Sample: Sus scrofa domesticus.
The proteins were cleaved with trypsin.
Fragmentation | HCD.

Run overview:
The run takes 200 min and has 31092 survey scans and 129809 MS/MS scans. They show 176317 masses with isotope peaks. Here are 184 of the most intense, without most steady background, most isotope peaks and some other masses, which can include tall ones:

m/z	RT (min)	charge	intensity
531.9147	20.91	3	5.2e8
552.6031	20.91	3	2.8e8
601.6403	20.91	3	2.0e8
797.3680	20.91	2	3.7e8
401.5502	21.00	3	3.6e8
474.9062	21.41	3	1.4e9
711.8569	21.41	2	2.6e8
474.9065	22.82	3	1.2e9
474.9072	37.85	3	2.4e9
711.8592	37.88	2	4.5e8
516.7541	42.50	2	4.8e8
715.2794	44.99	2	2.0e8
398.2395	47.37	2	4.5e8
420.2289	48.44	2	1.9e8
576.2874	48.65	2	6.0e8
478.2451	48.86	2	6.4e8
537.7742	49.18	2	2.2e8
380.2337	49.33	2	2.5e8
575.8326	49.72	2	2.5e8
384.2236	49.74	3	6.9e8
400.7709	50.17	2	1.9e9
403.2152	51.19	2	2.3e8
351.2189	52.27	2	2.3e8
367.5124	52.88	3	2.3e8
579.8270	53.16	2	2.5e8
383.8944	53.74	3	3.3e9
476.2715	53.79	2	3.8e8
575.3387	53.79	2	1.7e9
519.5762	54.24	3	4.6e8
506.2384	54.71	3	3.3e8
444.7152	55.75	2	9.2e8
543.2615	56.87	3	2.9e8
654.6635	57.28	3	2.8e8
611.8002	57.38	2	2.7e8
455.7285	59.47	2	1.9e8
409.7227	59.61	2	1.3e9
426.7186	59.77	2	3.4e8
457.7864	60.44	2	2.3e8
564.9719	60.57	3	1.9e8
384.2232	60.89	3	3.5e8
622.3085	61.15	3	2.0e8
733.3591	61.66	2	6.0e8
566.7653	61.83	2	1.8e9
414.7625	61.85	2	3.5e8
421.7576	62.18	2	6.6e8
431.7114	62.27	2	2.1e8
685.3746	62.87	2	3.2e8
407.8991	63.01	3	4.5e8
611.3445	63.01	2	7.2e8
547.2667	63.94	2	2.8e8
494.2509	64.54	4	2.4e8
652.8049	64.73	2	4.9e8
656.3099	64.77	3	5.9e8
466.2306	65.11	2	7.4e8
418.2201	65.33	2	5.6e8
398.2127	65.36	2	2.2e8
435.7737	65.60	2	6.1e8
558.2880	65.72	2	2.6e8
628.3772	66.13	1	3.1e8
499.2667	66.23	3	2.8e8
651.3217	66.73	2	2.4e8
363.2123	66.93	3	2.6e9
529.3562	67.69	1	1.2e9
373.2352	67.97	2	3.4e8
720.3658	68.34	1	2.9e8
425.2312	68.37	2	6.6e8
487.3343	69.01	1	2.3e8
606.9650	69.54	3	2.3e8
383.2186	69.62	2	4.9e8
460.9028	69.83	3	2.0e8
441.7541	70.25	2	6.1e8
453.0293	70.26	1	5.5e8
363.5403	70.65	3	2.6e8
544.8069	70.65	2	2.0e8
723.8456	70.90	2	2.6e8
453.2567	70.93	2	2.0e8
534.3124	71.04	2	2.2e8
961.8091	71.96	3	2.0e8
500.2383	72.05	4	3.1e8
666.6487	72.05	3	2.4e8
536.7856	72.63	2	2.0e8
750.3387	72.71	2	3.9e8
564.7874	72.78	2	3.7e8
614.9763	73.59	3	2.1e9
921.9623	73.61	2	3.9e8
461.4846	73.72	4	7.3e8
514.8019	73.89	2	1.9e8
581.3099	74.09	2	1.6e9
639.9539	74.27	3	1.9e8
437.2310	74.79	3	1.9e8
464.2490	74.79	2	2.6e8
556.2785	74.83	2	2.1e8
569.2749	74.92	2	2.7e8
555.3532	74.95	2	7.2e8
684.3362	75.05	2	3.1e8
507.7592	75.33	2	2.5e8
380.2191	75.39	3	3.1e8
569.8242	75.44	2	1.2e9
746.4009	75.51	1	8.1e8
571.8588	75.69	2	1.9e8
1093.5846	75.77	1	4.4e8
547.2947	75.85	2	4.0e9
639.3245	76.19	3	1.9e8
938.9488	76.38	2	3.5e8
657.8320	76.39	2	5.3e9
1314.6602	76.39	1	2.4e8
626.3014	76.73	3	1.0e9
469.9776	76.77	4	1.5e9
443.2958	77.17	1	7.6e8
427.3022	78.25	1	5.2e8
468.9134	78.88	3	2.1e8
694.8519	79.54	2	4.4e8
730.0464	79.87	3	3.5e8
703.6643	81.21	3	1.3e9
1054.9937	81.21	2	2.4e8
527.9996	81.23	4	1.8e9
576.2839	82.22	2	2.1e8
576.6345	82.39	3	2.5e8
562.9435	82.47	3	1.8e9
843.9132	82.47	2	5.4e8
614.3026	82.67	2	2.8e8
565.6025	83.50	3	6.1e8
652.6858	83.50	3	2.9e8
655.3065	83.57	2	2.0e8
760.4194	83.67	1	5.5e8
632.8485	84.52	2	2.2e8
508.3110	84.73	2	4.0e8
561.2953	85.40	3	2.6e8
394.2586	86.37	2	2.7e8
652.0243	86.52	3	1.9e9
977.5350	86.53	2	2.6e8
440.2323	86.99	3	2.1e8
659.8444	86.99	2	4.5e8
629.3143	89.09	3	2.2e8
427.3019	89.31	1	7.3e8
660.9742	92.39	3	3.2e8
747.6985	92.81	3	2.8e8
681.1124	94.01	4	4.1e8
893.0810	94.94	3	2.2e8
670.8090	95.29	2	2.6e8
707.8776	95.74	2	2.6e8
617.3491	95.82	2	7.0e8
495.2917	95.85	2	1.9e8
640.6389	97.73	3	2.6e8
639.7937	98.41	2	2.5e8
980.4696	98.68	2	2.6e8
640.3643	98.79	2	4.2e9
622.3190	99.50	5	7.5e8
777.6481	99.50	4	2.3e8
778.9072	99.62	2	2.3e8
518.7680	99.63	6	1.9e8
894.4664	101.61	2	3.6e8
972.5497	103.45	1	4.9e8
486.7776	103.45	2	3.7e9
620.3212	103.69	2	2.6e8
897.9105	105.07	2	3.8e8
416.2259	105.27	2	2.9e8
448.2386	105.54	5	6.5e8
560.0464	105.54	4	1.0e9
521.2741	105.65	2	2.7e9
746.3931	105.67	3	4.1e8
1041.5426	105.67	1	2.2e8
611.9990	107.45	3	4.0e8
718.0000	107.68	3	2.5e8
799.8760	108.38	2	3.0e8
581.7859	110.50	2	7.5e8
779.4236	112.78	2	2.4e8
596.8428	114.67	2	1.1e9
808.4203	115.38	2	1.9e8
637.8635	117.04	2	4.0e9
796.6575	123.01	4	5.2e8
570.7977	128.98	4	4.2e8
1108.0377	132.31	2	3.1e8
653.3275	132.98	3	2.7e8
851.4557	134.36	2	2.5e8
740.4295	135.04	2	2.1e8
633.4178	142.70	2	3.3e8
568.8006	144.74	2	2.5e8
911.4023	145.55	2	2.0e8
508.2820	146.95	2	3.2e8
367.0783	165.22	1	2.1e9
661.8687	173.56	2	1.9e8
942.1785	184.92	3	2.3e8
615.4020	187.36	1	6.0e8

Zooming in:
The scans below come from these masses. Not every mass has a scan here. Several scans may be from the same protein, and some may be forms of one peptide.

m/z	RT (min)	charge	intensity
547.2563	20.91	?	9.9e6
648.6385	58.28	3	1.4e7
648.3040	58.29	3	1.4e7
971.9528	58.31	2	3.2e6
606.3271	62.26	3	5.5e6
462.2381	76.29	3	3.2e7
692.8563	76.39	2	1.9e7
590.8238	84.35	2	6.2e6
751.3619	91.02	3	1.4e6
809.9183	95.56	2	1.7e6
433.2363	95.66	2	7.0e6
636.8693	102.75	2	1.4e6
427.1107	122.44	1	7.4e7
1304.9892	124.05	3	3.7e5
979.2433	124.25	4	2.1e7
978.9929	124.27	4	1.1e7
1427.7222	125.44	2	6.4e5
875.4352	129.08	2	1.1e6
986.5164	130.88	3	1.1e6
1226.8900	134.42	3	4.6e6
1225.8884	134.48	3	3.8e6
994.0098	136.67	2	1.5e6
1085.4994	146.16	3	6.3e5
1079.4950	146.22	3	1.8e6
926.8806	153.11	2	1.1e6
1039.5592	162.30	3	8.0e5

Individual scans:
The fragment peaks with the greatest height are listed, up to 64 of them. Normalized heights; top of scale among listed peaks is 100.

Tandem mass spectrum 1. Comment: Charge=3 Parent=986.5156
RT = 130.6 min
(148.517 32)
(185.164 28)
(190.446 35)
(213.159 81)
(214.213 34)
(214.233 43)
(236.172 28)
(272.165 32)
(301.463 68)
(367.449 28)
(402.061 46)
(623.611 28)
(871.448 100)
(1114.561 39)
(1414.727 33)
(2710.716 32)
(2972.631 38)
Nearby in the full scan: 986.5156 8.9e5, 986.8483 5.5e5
Annotation:
m/z 871.45: y9
m/z 1114.56: y11
m/z 213.16: b2
m/z 185.16: a2
First choice: VLIFQEENEIPANVFVKDPVSSPAEGK with an M+1 precursor
Chance of being right: 0.55

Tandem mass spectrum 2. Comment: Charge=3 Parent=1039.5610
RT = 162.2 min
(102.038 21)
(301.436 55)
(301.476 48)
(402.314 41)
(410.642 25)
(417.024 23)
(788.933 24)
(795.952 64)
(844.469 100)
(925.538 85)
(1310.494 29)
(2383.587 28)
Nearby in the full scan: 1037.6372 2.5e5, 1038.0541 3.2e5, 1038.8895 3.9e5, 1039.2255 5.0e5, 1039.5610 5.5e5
Annotation:
m/z 925.54: y9
m/z 795.95: y15++
m/z 844.47: y16++
First choice: ELTLEDLEVTGQVPPPLQETPGPALTTLR with an M+2 precursor
Chance of being right: 0.60

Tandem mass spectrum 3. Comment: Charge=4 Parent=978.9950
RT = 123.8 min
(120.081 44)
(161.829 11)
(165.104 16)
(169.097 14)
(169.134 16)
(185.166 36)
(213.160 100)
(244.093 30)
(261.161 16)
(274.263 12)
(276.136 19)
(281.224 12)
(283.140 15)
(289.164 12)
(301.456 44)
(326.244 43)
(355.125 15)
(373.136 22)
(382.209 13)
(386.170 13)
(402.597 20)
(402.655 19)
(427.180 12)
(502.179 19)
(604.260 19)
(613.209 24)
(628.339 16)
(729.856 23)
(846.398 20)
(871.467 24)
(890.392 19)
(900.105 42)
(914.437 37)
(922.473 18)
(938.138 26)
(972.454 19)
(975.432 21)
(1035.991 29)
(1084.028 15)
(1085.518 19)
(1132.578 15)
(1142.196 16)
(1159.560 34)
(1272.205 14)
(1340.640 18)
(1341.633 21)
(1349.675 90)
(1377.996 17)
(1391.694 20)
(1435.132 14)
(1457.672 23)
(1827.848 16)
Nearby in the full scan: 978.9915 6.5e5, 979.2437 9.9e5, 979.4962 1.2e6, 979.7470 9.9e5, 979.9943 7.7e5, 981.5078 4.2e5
Annotation:
m/z 289.16: y2
m/z 604.26: y5
m/z 846.40: y7
m/z 975.43: y8
m/z 1457.67: y13
m/z 1827.85: y17
m/z 914.44: y17++
m/z 1035.99: y19++
m/z 1085.52: y20++
m/z 1349.68: y25++
m/z 900.11: y25+++
m/z 213.16: b2
m/z 326.24: b3
m/z 1340.64: y25-H2O++
m/z 1132.58: b20-H2O++
m/z 185.17: a2
m/z 169.10: internal PA
m/z 244.09: internal EN
m/z 283.14: internal PAN
m/z 355.13: internal EEN-H2O
m/z 373.14: internal EEN
m/z 382.21: internal PANV
m/z 628.34: internal PANVFV
m/z 120.08: immonium F
First choice: VLIFQEENEIPANVFVKDPVSSPAEGKEELADENR
Chance of being right: 0.90

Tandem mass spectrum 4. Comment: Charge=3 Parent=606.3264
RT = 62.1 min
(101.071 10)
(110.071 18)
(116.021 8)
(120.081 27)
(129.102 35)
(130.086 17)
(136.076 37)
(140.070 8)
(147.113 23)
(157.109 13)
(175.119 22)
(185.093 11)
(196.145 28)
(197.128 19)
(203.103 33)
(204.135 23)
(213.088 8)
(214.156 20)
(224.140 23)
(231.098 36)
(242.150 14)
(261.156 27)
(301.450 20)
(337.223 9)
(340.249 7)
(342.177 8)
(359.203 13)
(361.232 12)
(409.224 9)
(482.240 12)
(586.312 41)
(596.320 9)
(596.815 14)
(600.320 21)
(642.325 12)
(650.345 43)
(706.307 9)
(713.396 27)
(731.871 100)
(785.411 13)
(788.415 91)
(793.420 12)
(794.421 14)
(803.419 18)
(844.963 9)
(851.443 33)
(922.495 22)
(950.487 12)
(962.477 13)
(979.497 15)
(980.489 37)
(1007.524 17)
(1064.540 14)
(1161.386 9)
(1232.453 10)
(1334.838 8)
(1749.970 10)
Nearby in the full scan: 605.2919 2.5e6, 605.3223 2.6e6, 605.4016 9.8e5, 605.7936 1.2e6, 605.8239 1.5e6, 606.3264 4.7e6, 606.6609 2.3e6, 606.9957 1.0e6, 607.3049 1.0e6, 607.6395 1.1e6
Annotation:
m/z 175.12: y1
m/z 359.20: y3
m/z 713.40: y7
m/z 586.31: y11++
m/z 650.35: y12++
m/z 731.87: y13++
m/z 788.42: y14++
m/z 844.96: y15++
m/z 242.15: b2
m/z 157.11: y1-H2O
m/z 342.18: y3-NH3
m/z 224.14: b2-H2O
m/z 337.22: b3-H2O
m/z 101.07: a1
m/z 214.16: a2
m/z 600.32: precursor-H2O+++
m/z 185.09: internal PS
m/z 197.13: internal VP
m/z 136.08: immonium Y
First choice: QLIYQTNSRPTGVPSR
Chance of being right: 0.99

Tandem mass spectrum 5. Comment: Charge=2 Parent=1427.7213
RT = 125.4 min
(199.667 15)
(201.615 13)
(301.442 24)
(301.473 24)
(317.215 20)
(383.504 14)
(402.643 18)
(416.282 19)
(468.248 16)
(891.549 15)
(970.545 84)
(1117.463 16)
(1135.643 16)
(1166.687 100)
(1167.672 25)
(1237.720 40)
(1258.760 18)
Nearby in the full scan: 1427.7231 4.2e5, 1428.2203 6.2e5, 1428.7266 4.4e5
Annotation:
m/z 317.22: y3
m/z 416.28: y4
m/z 970.55: y9
First choice: ATFNPSQDQC(+57.02)NIQLAPVPEIQSVAVK
Chance of being right: 0.60

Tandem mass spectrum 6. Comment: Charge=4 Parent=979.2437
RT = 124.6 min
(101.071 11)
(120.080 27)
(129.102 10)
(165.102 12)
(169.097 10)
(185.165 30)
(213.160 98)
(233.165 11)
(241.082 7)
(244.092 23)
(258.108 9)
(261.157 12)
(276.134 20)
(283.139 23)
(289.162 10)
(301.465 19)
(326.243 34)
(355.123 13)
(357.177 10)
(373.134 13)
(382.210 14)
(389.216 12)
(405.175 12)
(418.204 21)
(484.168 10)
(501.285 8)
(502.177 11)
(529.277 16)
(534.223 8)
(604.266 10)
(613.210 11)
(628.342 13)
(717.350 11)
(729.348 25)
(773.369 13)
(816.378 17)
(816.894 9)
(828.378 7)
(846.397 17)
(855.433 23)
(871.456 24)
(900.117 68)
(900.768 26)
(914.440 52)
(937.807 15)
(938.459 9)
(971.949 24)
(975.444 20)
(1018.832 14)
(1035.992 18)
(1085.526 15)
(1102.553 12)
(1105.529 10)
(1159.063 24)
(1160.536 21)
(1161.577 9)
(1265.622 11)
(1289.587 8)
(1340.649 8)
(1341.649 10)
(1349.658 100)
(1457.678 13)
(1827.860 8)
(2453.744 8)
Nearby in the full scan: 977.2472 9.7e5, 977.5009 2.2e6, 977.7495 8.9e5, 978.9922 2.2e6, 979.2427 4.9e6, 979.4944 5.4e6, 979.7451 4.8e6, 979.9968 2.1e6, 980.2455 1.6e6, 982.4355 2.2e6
Annotation:
m/z 289.16: y2
m/z 418.20: y3
m/z 604.27: y5
m/z 717.35: y6
m/z 846.40: y7
m/z 975.44: y8
m/z 1160.54: y10
m/z 1289.59: y11
m/z 1457.68: y13
m/z 729.35: y13++
m/z 816.38: y15++
m/z 1827.86: y17
m/z 914.44: y17++
m/z 971.95: y18++
m/z 1035.99: y19++
m/z 1085.53: y20++
m/z 1159.06: y21++
m/z 1265.62: y23++
m/z 1349.66: y25++
m/z 900.12: y25+++
m/z 937.81: y26+++
m/z 1018.83: y28+++
m/z 213.16: b2
m/z 326.24: b3
m/z 1102.55: b9
m/z 828.38: y7-H2O
m/z 1340.65: y25-H2O++
m/z 185.17: a2
m/z 169.10: internal PA
m/z 233.17: internal IF-CO
m/z 244.09: internal EN
m/z 258.11: internal QE
m/z 261.16: internal IF
m/z 276.13: internal FQ
m/z 283.14: internal PAN
m/z 355.12: internal EEN-H2O
m/z 357.18: internal NEI
m/z 373.13: internal EEN
m/z 382.21: internal PANV
m/z 389.22: internal IFQ
m/z 405.18: internal FQE
m/z 502.18: internal EENE
m/z 529.28: internal PANVF
m/z 628.34: internal PANVFV
m/z 101.07: immonium Q
m/z 120.08: immonium F
First choice: VLIFQEENEIPANVFVKDPVSSPAEGKEELADENR with an M+1 precursor
Chance of being right: 0.98

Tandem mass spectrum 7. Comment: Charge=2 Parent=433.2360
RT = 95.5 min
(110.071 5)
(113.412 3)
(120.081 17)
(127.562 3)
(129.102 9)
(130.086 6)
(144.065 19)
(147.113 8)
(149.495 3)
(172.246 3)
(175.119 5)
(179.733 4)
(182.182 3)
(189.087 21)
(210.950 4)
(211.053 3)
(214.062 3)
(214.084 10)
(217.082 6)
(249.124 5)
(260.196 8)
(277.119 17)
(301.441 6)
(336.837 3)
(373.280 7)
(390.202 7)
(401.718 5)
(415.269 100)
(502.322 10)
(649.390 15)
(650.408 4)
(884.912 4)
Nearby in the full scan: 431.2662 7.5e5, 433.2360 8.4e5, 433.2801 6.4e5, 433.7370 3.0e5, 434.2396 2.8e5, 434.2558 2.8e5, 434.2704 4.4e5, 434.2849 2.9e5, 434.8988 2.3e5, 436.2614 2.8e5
Annotation:
m/z 147.11: y1
m/z 260.20: y2
m/z 373.28: y3
m/z 502.32: y4
m/z 649.39: y5
m/z 217.08: b2
m/z 129.10: y1-H2O
m/z 130.09: y1-NH3
m/z 189.09: a2
m/z 390.20: internal FEL
m/z 120.08: immonium F
First choice: DTFELLK
Chance of being right: 0.98

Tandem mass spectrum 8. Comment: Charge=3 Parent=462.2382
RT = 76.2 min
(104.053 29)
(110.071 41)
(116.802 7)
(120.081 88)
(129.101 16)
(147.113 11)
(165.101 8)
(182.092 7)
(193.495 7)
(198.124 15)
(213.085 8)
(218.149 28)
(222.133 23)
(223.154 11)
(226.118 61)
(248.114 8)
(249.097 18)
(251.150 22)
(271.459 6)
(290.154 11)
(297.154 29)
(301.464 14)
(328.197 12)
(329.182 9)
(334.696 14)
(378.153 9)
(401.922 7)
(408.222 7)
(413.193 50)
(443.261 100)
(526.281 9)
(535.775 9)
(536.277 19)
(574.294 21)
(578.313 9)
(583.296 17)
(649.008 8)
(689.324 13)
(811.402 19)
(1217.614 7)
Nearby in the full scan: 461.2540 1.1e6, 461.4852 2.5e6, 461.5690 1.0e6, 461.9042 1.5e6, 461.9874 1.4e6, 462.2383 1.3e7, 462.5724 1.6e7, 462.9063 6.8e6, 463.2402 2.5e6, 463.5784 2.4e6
Annotation:
m/z 147.11: y1
m/z 218.15: y2
m/z 443.26: y4
m/z 222.13: y4++
m/z 574.29: y5
m/z 689.32: y6
m/z 413.19: b3
m/z 526.28: b4
m/z 583.30: b5
m/z 811.40: b7
m/z 129.10: y1-H2O
m/z 328.20: y3-H2O
m/z 329.18: y3-NH3
m/z 198.12: internal PQ-CO
m/z 223.15: internal HL-CO
m/z 226.12: internal PQ
m/z 251.15: internal HL
m/z 297.15: internal PQA
m/z 104.05: immonium M
m/z 110.07: immonium H
m/z 120.08: immonium F
First choice: FQHLGLDMPQAK
Chance of being right: 0.99

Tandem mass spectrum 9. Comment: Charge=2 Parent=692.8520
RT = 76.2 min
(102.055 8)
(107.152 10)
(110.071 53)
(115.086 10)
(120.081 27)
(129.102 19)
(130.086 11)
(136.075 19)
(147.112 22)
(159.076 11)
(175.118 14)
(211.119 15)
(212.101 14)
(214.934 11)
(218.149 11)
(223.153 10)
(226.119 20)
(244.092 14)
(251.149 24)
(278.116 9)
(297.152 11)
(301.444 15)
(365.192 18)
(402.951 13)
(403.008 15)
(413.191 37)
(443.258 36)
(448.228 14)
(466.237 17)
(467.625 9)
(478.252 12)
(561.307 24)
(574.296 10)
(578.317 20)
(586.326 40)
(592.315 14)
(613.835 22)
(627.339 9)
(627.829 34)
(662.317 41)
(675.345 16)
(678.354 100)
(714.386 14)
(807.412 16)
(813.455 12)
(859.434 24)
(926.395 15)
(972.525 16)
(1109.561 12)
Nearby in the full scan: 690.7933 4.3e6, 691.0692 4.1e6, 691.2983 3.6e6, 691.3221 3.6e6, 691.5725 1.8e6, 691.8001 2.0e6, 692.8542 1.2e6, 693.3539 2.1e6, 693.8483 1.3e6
The same neutral mass as scan 8, in a different charge state and at about the same time. Shared peaks include scan 8's b3, y1, y2, y4 and y5.
Annotation:
m/z 147.11: y1
m/z 218.15: y2
m/z 443.26: y4
m/z 574.30: y5
m/z 859.43: y8
m/z 972.53: y9
m/z 1109.56: y10
m/z 413.19: b3
m/z 129.10: y1-H2O
m/z 130.09: y1-NH3
m/z 478.25: y9-NH3++
m/z 297.15: internal PQA
m/z 110.07: immonium H
m/z 120.08: immonium F
First choice: FQHLGLDMPQAK
Chance of being right: 0.99

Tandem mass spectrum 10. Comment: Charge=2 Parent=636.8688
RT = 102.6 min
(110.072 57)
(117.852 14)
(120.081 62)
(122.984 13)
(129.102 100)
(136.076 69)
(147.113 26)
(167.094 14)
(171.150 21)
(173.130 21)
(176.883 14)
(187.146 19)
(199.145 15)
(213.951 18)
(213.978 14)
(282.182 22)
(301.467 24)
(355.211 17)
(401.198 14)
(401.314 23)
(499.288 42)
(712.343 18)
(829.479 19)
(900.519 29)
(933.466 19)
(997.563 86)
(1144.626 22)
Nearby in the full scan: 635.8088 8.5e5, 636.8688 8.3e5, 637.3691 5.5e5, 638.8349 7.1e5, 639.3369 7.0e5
Annotation:
m/z 829.48: y7
m/z 900.52: y8
m/z 997.56: y9
m/z 499.29: y9++
m/z 1144.63: y10
m/z 355.21: b3-H2O
m/z 282.18: internal PAL
m/z 120.08: immonium F
First choice: KFPALEDLALR
Chance of being right: 0.90

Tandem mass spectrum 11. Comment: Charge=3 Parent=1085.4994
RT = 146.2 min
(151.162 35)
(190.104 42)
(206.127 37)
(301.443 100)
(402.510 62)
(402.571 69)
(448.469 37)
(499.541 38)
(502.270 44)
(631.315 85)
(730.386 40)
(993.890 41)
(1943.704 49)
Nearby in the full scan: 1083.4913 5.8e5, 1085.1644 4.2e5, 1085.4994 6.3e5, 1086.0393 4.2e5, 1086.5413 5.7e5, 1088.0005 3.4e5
Annotation:
m/z 502.27: y4
m/z 631.32: y5
m/z 730.39: y6
First choice: GSSSAM(+15.99)DSNIDLAIVEDEEEESVVVEQAQR with an M+2 precursor
Chance of being right: 0.60

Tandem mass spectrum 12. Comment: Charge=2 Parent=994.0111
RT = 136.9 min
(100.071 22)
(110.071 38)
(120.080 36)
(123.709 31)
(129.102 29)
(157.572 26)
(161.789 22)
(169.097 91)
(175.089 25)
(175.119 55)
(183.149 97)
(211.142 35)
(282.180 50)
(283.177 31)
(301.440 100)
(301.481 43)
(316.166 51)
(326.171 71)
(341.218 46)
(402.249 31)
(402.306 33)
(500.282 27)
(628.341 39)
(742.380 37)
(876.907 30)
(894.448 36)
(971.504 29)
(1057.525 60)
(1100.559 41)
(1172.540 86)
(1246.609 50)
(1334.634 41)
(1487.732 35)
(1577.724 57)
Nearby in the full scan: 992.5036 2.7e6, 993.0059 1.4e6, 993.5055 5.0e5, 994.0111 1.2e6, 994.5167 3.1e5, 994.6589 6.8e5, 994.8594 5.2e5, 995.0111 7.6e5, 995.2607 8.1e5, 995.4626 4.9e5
Annotation:
m/z 175.12: y1
m/z 628.34: y6
m/z 742.38: y7
m/z 1057.53: y10
m/z 1172.54: y11
m/z 1487.73: y14
m/z 316.17: b3
m/z 500.28: b5
m/z 282.18: internal PAL
m/z 120.08: immonium F
First choice: AFPALTTLDLSDNPGLGER
Chance of being right: 0.90

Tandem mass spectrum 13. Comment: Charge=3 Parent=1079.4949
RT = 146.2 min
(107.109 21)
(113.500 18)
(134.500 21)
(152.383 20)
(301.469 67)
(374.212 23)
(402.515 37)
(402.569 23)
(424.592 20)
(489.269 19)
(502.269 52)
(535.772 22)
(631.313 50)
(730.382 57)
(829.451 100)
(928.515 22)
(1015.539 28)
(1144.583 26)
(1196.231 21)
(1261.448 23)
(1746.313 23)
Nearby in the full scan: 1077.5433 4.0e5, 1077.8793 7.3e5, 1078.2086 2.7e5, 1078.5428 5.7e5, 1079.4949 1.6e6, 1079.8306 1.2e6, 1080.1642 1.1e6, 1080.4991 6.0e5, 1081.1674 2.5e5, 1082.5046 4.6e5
Annotation:
m/z 374.21: y3
m/z 502.27: y4
m/z 631.31: y5
m/z 730.38: y6
m/z 829.45: y7
m/z 928.52: y8
m/z 1015.54: y9
m/z 1144.58: y10
First choice: GSSSAMDSNIDLAIVEDEEEESVVVEQAQR
Chance of being right: 0.90

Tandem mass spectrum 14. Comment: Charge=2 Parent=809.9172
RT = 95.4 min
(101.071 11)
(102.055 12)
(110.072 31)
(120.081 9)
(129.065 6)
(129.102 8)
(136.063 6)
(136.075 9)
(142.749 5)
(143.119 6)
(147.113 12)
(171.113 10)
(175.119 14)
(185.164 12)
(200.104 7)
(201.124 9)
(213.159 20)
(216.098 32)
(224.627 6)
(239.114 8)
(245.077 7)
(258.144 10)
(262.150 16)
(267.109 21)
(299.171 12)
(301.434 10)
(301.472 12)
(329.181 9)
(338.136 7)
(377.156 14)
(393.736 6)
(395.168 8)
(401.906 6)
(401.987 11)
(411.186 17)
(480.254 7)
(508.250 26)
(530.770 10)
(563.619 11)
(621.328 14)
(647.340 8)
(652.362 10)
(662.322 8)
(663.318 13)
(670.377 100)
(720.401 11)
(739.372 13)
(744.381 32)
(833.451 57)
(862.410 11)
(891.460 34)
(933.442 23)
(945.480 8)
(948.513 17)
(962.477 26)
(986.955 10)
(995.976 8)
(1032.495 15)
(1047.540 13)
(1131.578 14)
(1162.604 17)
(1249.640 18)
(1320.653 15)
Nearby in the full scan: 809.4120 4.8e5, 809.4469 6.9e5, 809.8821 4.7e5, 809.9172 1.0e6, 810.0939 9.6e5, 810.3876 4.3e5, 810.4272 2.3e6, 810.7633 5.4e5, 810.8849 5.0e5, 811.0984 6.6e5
Annotation:
m/z 175.12: y1
m/z 647.34: y5
m/z 744.38: y6
m/z 891.46: y7
m/z 962.48: y8
m/z 1162.60: y10
m/z 1249.64: y11
m/z 1320.65: y12
m/z 171.11: b2
m/z 299.17: b3
m/z 143.12: a2
m/z 101.07: immonium Q
m/z 120.08: immonium F
First choice: VAQASSLAFPC(+57.02)AQLR
Chance of being right: 0.90
Further peaks fit a co-eluting peptide: HEQILVLDPPTDLK, charge 2, m/z 809.45; its peaks: y1 147.11, b2 267.11, b3 395.17, b4 508.25, y6 670.38, b6 720.40, b8 948.51

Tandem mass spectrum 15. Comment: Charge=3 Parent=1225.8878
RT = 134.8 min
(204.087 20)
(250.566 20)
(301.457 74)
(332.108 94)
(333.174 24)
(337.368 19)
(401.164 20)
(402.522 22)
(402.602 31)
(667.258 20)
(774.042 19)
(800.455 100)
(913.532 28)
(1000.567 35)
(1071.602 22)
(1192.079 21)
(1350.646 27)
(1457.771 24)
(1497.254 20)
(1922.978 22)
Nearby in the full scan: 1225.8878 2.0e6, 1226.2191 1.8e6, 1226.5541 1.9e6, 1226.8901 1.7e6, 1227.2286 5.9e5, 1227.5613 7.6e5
Annotation:
m/z 333.17: y3
m/z 800.46: y8
m/z 913.53: y9
m/z 1000.57: y10
m/z 1071.60: y11
m/z 1457.77: y15
m/z 1350.65: y26++
m/z 332.11: b3
m/z 401.16: internal PSSE
First choice: SEDMPSSEIPNDHEESSFAEGLSEASLPSALVEGK
Chance of being right: 0.60

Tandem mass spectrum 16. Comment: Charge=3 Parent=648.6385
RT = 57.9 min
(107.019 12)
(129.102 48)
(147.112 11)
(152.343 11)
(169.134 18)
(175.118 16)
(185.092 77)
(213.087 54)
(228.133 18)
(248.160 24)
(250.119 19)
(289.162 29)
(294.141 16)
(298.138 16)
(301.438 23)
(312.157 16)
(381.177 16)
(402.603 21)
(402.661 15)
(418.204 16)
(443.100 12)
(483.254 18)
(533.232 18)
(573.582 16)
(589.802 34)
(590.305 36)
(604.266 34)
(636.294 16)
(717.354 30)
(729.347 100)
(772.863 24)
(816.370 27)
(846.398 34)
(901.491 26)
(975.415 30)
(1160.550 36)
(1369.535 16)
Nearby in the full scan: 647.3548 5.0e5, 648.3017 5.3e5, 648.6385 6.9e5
Annotation:
m/z 175.12: y1
m/z 289.16: y2
m/z 418.20: y3
m/z 533.23: y4
m/z 604.27: y5
m/z 717.35: y6
m/z 846.40: y7
m/z 1160.55: y10
m/z 729.35: y13++
m/z 772.86: y14++
m/z 816.37: y15++
m/z 213.09: b2
m/z 312.16: b3
m/z 294.14: b3-H2O
m/z 381.18: b4-H2O
m/z 636.29: b7-H2O
m/z 185.09: a2
m/z 298.14: internal PAE
m/z 483.25: internal PAEGK
First choice: DPVSSPAEGKEELADENR with an M+1 precursor
Chance of being right: 0.99

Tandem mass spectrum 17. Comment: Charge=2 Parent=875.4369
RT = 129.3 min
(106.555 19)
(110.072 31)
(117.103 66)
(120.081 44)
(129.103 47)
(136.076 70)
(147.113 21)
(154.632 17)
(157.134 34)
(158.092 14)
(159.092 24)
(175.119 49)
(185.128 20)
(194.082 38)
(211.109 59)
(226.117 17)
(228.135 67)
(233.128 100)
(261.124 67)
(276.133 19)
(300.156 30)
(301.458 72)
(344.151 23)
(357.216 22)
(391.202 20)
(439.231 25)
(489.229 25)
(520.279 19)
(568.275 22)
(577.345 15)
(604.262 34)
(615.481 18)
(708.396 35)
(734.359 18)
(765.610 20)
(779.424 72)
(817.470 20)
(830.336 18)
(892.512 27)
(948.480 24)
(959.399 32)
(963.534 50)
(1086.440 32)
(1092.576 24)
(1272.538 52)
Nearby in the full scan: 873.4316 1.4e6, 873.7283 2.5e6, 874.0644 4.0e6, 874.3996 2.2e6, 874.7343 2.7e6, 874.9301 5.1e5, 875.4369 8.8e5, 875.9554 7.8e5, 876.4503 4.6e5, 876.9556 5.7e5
Annotation:
m/z 175.12: y1
m/z 708.40: y5
m/z 779.42: y6
m/z 892.51: y7
m/z 963.53: y8
m/z 1092.58: y9
m/z 185.13: b2
m/z 300.16: b3
m/z 158.09: y1-NH3
m/z 157.13: a2
m/z 120.08: immonium F
First choice: AIDENNEAIAC(+57.02)FLIR with an M+1 precursor
Chance of being right: 0.98

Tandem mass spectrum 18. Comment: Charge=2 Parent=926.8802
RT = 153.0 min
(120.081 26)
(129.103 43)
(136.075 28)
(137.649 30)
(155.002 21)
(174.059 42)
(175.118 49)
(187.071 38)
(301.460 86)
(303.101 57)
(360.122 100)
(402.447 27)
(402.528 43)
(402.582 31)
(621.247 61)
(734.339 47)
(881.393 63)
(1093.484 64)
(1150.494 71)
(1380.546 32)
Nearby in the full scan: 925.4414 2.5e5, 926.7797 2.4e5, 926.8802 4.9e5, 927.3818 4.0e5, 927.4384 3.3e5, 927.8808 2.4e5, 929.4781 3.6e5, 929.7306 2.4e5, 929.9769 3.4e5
Annotation:
m/z 175.12: y1
m/z 621.25: y5
m/z 734.34: y6
m/z 881.39: y7
m/z 1093.48: y9
m/z 1150.49: y10
m/z 1380.55: y12
m/z 174.06: b1
m/z 303.10: b2
m/z 360.12: b3
m/z 187.07: internal EG
m/z 120.08: immonium F
First choice: (+42.01)-MEGLDDGPDFLSDEDR
Chance of being right: 0.99

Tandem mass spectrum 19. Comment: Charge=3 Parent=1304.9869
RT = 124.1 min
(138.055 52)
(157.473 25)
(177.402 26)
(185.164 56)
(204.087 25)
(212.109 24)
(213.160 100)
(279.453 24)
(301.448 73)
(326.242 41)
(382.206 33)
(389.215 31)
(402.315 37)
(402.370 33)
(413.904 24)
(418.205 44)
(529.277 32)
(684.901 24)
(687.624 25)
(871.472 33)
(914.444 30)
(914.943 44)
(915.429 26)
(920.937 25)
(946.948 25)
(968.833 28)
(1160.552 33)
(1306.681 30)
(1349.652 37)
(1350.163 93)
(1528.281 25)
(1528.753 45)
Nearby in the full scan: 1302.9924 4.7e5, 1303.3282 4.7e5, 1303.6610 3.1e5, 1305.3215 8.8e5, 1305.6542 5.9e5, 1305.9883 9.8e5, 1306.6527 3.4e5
Same neutral mass as scan 3, at another charge and at about the same time. The peaks in common include that scan's b2, b3, y17++ and y25++.
Annotation:
m/z 418.21: y3
m/z 1160.55: y10
m/z 914.44: y17++
m/z 1349.65: y25++
m/z 213.16: b2
m/z 326.24: b3
m/z 185.16: a2
m/z 382.21: internal PANV
m/z 389.22: internal IFQ
m/z 529.28: internal PANVF
m/z 914.94: y17++ M+1
m/z 1350.16: y25++ M+1
First choice: VLIFQEENEIPANVFVKDPVSSPAEGKEELADENR
Chance of being right: 0.60

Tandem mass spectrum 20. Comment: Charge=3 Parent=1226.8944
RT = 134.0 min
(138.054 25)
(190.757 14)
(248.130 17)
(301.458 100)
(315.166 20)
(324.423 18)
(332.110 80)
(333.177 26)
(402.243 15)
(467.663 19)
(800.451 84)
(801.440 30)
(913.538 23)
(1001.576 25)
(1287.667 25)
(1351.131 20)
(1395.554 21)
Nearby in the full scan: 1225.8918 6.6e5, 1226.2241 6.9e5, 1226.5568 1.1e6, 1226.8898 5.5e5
Annotation:
m/z 333.18: y3
m/z 800.45: y8
m/z 913.54: y9
m/z 1287.67: y13
m/z 332.11: b3
m/z 315.17: y3-H2O
First choice: SEDMPSSEIPNDHEESSFAEGLSEASLPSALVEGK with an M+3 precursor
Chance of being right: 0.40
Alternatives: SEDMPSSEIPN(+0.98)DHEESSFAEGLSEASLPSALVEGK with an M+2 precursor 0.20
Either deamidation, or the instrument picked a heavier isotope.

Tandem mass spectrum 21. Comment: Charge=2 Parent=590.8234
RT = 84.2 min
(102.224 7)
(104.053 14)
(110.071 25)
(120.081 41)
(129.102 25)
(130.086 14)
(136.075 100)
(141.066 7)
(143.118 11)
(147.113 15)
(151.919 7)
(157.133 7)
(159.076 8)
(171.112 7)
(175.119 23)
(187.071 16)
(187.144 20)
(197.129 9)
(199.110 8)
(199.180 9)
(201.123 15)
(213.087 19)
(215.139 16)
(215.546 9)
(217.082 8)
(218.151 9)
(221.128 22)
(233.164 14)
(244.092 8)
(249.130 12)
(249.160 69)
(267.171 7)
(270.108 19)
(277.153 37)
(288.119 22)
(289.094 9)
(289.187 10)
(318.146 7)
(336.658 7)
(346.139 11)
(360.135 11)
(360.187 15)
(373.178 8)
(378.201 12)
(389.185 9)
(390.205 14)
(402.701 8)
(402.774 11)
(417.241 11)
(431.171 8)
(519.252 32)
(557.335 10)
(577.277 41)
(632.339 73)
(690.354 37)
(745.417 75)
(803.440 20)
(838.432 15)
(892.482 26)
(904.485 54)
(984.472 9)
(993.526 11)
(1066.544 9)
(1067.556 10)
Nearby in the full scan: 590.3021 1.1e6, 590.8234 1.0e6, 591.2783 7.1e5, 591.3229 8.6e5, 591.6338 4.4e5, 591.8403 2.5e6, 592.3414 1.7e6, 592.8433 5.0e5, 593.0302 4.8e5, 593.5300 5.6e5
Annotation:
m/z 147.11: y1
m/z 218.15: y2
m/z 289.19: y3
m/z 417.24: y4
m/z 577.28: y5
m/z 690.35: y6
m/z 803.44: y7
m/z 904.49: y8
m/z 1067.56: y9
m/z 277.15: b2
m/z 378.20: b3
m/z 129.10: y1-H2O
m/z 130.09: y1-NH3
m/z 201.12: y2-NH3
m/z 360.19: b3-H2O
m/z 249.16: a2
m/z 431.17: internal C(+57.02)QAA
m/z 136.08: immonium Y
First choice: LYTLLC(+57.02)QAAK
Chance of being right: 0.99
Further peaks fit a co-eluting peptide: ADTFLLENTR, charge 2, m/z 590.30; its peaks: y1 175.12, b2 187.07, b3 288.12, y3 390.21, y4 519.25, y6 745.42, y7 892.48, y8 993.53

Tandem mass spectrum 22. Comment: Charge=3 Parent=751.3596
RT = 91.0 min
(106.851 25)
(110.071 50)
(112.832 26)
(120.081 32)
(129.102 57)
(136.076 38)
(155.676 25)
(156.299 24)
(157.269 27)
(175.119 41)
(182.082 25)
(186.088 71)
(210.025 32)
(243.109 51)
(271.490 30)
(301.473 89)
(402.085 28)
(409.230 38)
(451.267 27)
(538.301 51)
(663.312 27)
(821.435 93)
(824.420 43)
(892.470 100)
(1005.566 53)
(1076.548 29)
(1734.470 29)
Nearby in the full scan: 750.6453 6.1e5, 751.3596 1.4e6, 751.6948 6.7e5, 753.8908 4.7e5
Annotation:
m/z 175.12: y1
m/z 409.23: y3
m/z 821.44: y8
m/z 892.47: y9
m/z 1005.57: y10
m/z 824.42: y17++
m/z 186.09: b2
m/z 243.11: b3
m/z 110.07: immonium H
First choice: NAGMETPSGVC(+57.02)AALAGAGVQPHR with an M+1 precursor
Chance of being right: 0.90

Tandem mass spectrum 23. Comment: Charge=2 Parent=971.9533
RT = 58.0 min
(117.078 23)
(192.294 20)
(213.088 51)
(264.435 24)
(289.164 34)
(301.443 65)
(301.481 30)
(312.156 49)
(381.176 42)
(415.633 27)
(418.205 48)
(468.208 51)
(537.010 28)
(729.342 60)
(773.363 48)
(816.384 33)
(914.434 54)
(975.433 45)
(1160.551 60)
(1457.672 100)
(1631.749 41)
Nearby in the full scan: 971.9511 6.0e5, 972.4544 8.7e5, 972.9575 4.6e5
Compared with scan 3, the neutral mass is about 1970.06 Da lighter. The peaks in common include that scan's y2, y8, y13 and y17++.
Annotation:
m/z 289.16: y2
m/z 418.21: y3
m/z 975.43: y8
m/z 1160.55: y10
m/z 1457.67: y13
m/z 729.34: y13++
m/z 1631.75: y15
m/z 816.38: y15++
m/z 914.43: y17++
m/z 213.09: b2
m/z 312.16: b3
m/z 381.18: b4-H2O
m/z 468.21: b5-H2O
First choice: DPVSSPAEGKEELADENR
Chance of being right: 0.90

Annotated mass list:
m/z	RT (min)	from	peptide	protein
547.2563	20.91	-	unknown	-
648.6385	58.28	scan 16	DPVSSPAEGKEELADENR with an M+1 precursor	Serum deprivation-response protein (A0A8D0IRC1)
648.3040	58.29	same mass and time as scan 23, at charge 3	DPVSSPAEGKEELADENR	Serum deprivation-response protein (A0A8D0IRC1)
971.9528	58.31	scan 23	DPVSSPAEGKEELADENR	Serum deprivation-response protein (A0A8D0IRC1)
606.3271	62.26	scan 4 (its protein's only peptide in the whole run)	QLIYQTNSRPTGVPSR	Ig-like domain-containing protein (A0A8D1ZQV3) (rests on one peptide)
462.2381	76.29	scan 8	FQHLGLDMPQAK	Serum deprivation-response protein (A0A8D0IRC1)
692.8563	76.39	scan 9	FQHLGLDMPQAK	Serum deprivation-response protein (A0A8D0IRC1)
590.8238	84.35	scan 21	LYTLLC(+57.02)QAAK	PODXL
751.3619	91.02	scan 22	NAGMETPSGVC(+57.02)AALAGAGVQPHR with an M+1 precursor	CD14
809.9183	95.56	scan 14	VAQASSLAFPC(+57.02)AQLR	CD14
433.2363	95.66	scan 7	DTFELLK	PODXL
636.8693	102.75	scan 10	KFPALEDLALR	CD14
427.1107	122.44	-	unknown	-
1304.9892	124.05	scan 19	VLIFQEENEIPANVFVKDPVSSPAEGKEELADENR (uncertain)	Serum deprivation-response protein (A0A8D0IRC1), if the peptide is right
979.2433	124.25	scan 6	VLIFQEENEIPANVFVKDPVSSPAEGKEELADENR with an M+1 precursor	Serum deprivation-response protein (A0A8D0IRC1)
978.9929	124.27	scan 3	VLIFQEENEIPANVFVKDPVSSPAEGKEELADENR	Serum deprivation-response protein (A0A8D0IRC1)
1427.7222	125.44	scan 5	ATFNPSQDQC(+57.02)NIQLAPVPEIQSVAVK (uncertain)	PODXL, if the peptide is right
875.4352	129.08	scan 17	AIDENNEAIAC(+57.02)FLIR with an M+1 precursor	Rabankyrin-5 (A0A480XWR3)
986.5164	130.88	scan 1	VLIFQEENEIPANVFVKDPVSSPAEGK with an M+1 precursor (uncertain)	Serum deprivation-response protein (A0A8D0IRC1), if the peptide is right
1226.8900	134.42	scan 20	SEDMPSSEIPNDHEESSFAEGLSEASLPSALVEGK with an M+3 precursor (only a guess)	Serum deprivation-response protein (A0A8D0IRC1), if the peptide is right
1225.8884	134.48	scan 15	SEDMPSSEIPNDHEESSFAEGLSEASLPSALVEGK (uncertain)	Serum deprivation-response protein (A0A8D0IRC1), if the peptide is right
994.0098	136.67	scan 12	AFPALTTLDLSDNPGLGER	CD14
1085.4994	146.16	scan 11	GSSSAM(+15.99)DSNIDLAIVEDEEEESVVVEQAQR with an M+2 precursor (uncertain)	Serum deprivation-response protein (A0A8D0IRC1), if the peptide is right
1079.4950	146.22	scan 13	GSSSAMDSNIDLAIVEDEEEESVVVEQAQR	Serum deprivation-response protein (A0A8D0IRC1)
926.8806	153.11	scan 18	(+42.01)-MEGLDDGPDFLSDEDR	SNX6
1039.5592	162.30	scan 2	ELTLEDLEVTGQVPPPLQETPGPALTTLR with an M+2 precursor (uncertain)	CD14, if the peptide is right

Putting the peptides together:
- Scans 3, 6, 8, 9, 13, 16 and 23: 4 peptides of Serum deprivation-response protein (A0A8D0IRC1). These scans cover residues 11-22, 157-191 and 362-391 of its 424 residues. Scans 1, 11, 15, 19 and 20 may belong here too.
- Scans 7 and 21: 2 peptides of Podocalyxin (PODXL, A0A8D0XBD5). These scans cover residues 334-343 and 381-387 of its 516 residues. Scan 5 may belong here too.
- Scans 10, 12, 14 and 22: 4 peptides of Monocyte differentiation antigen CD14 (CD14, A0A0B8RZP6). These scans cover residues 176-209 and 219-252 of its 373 residues. Scan 2 may belong here too.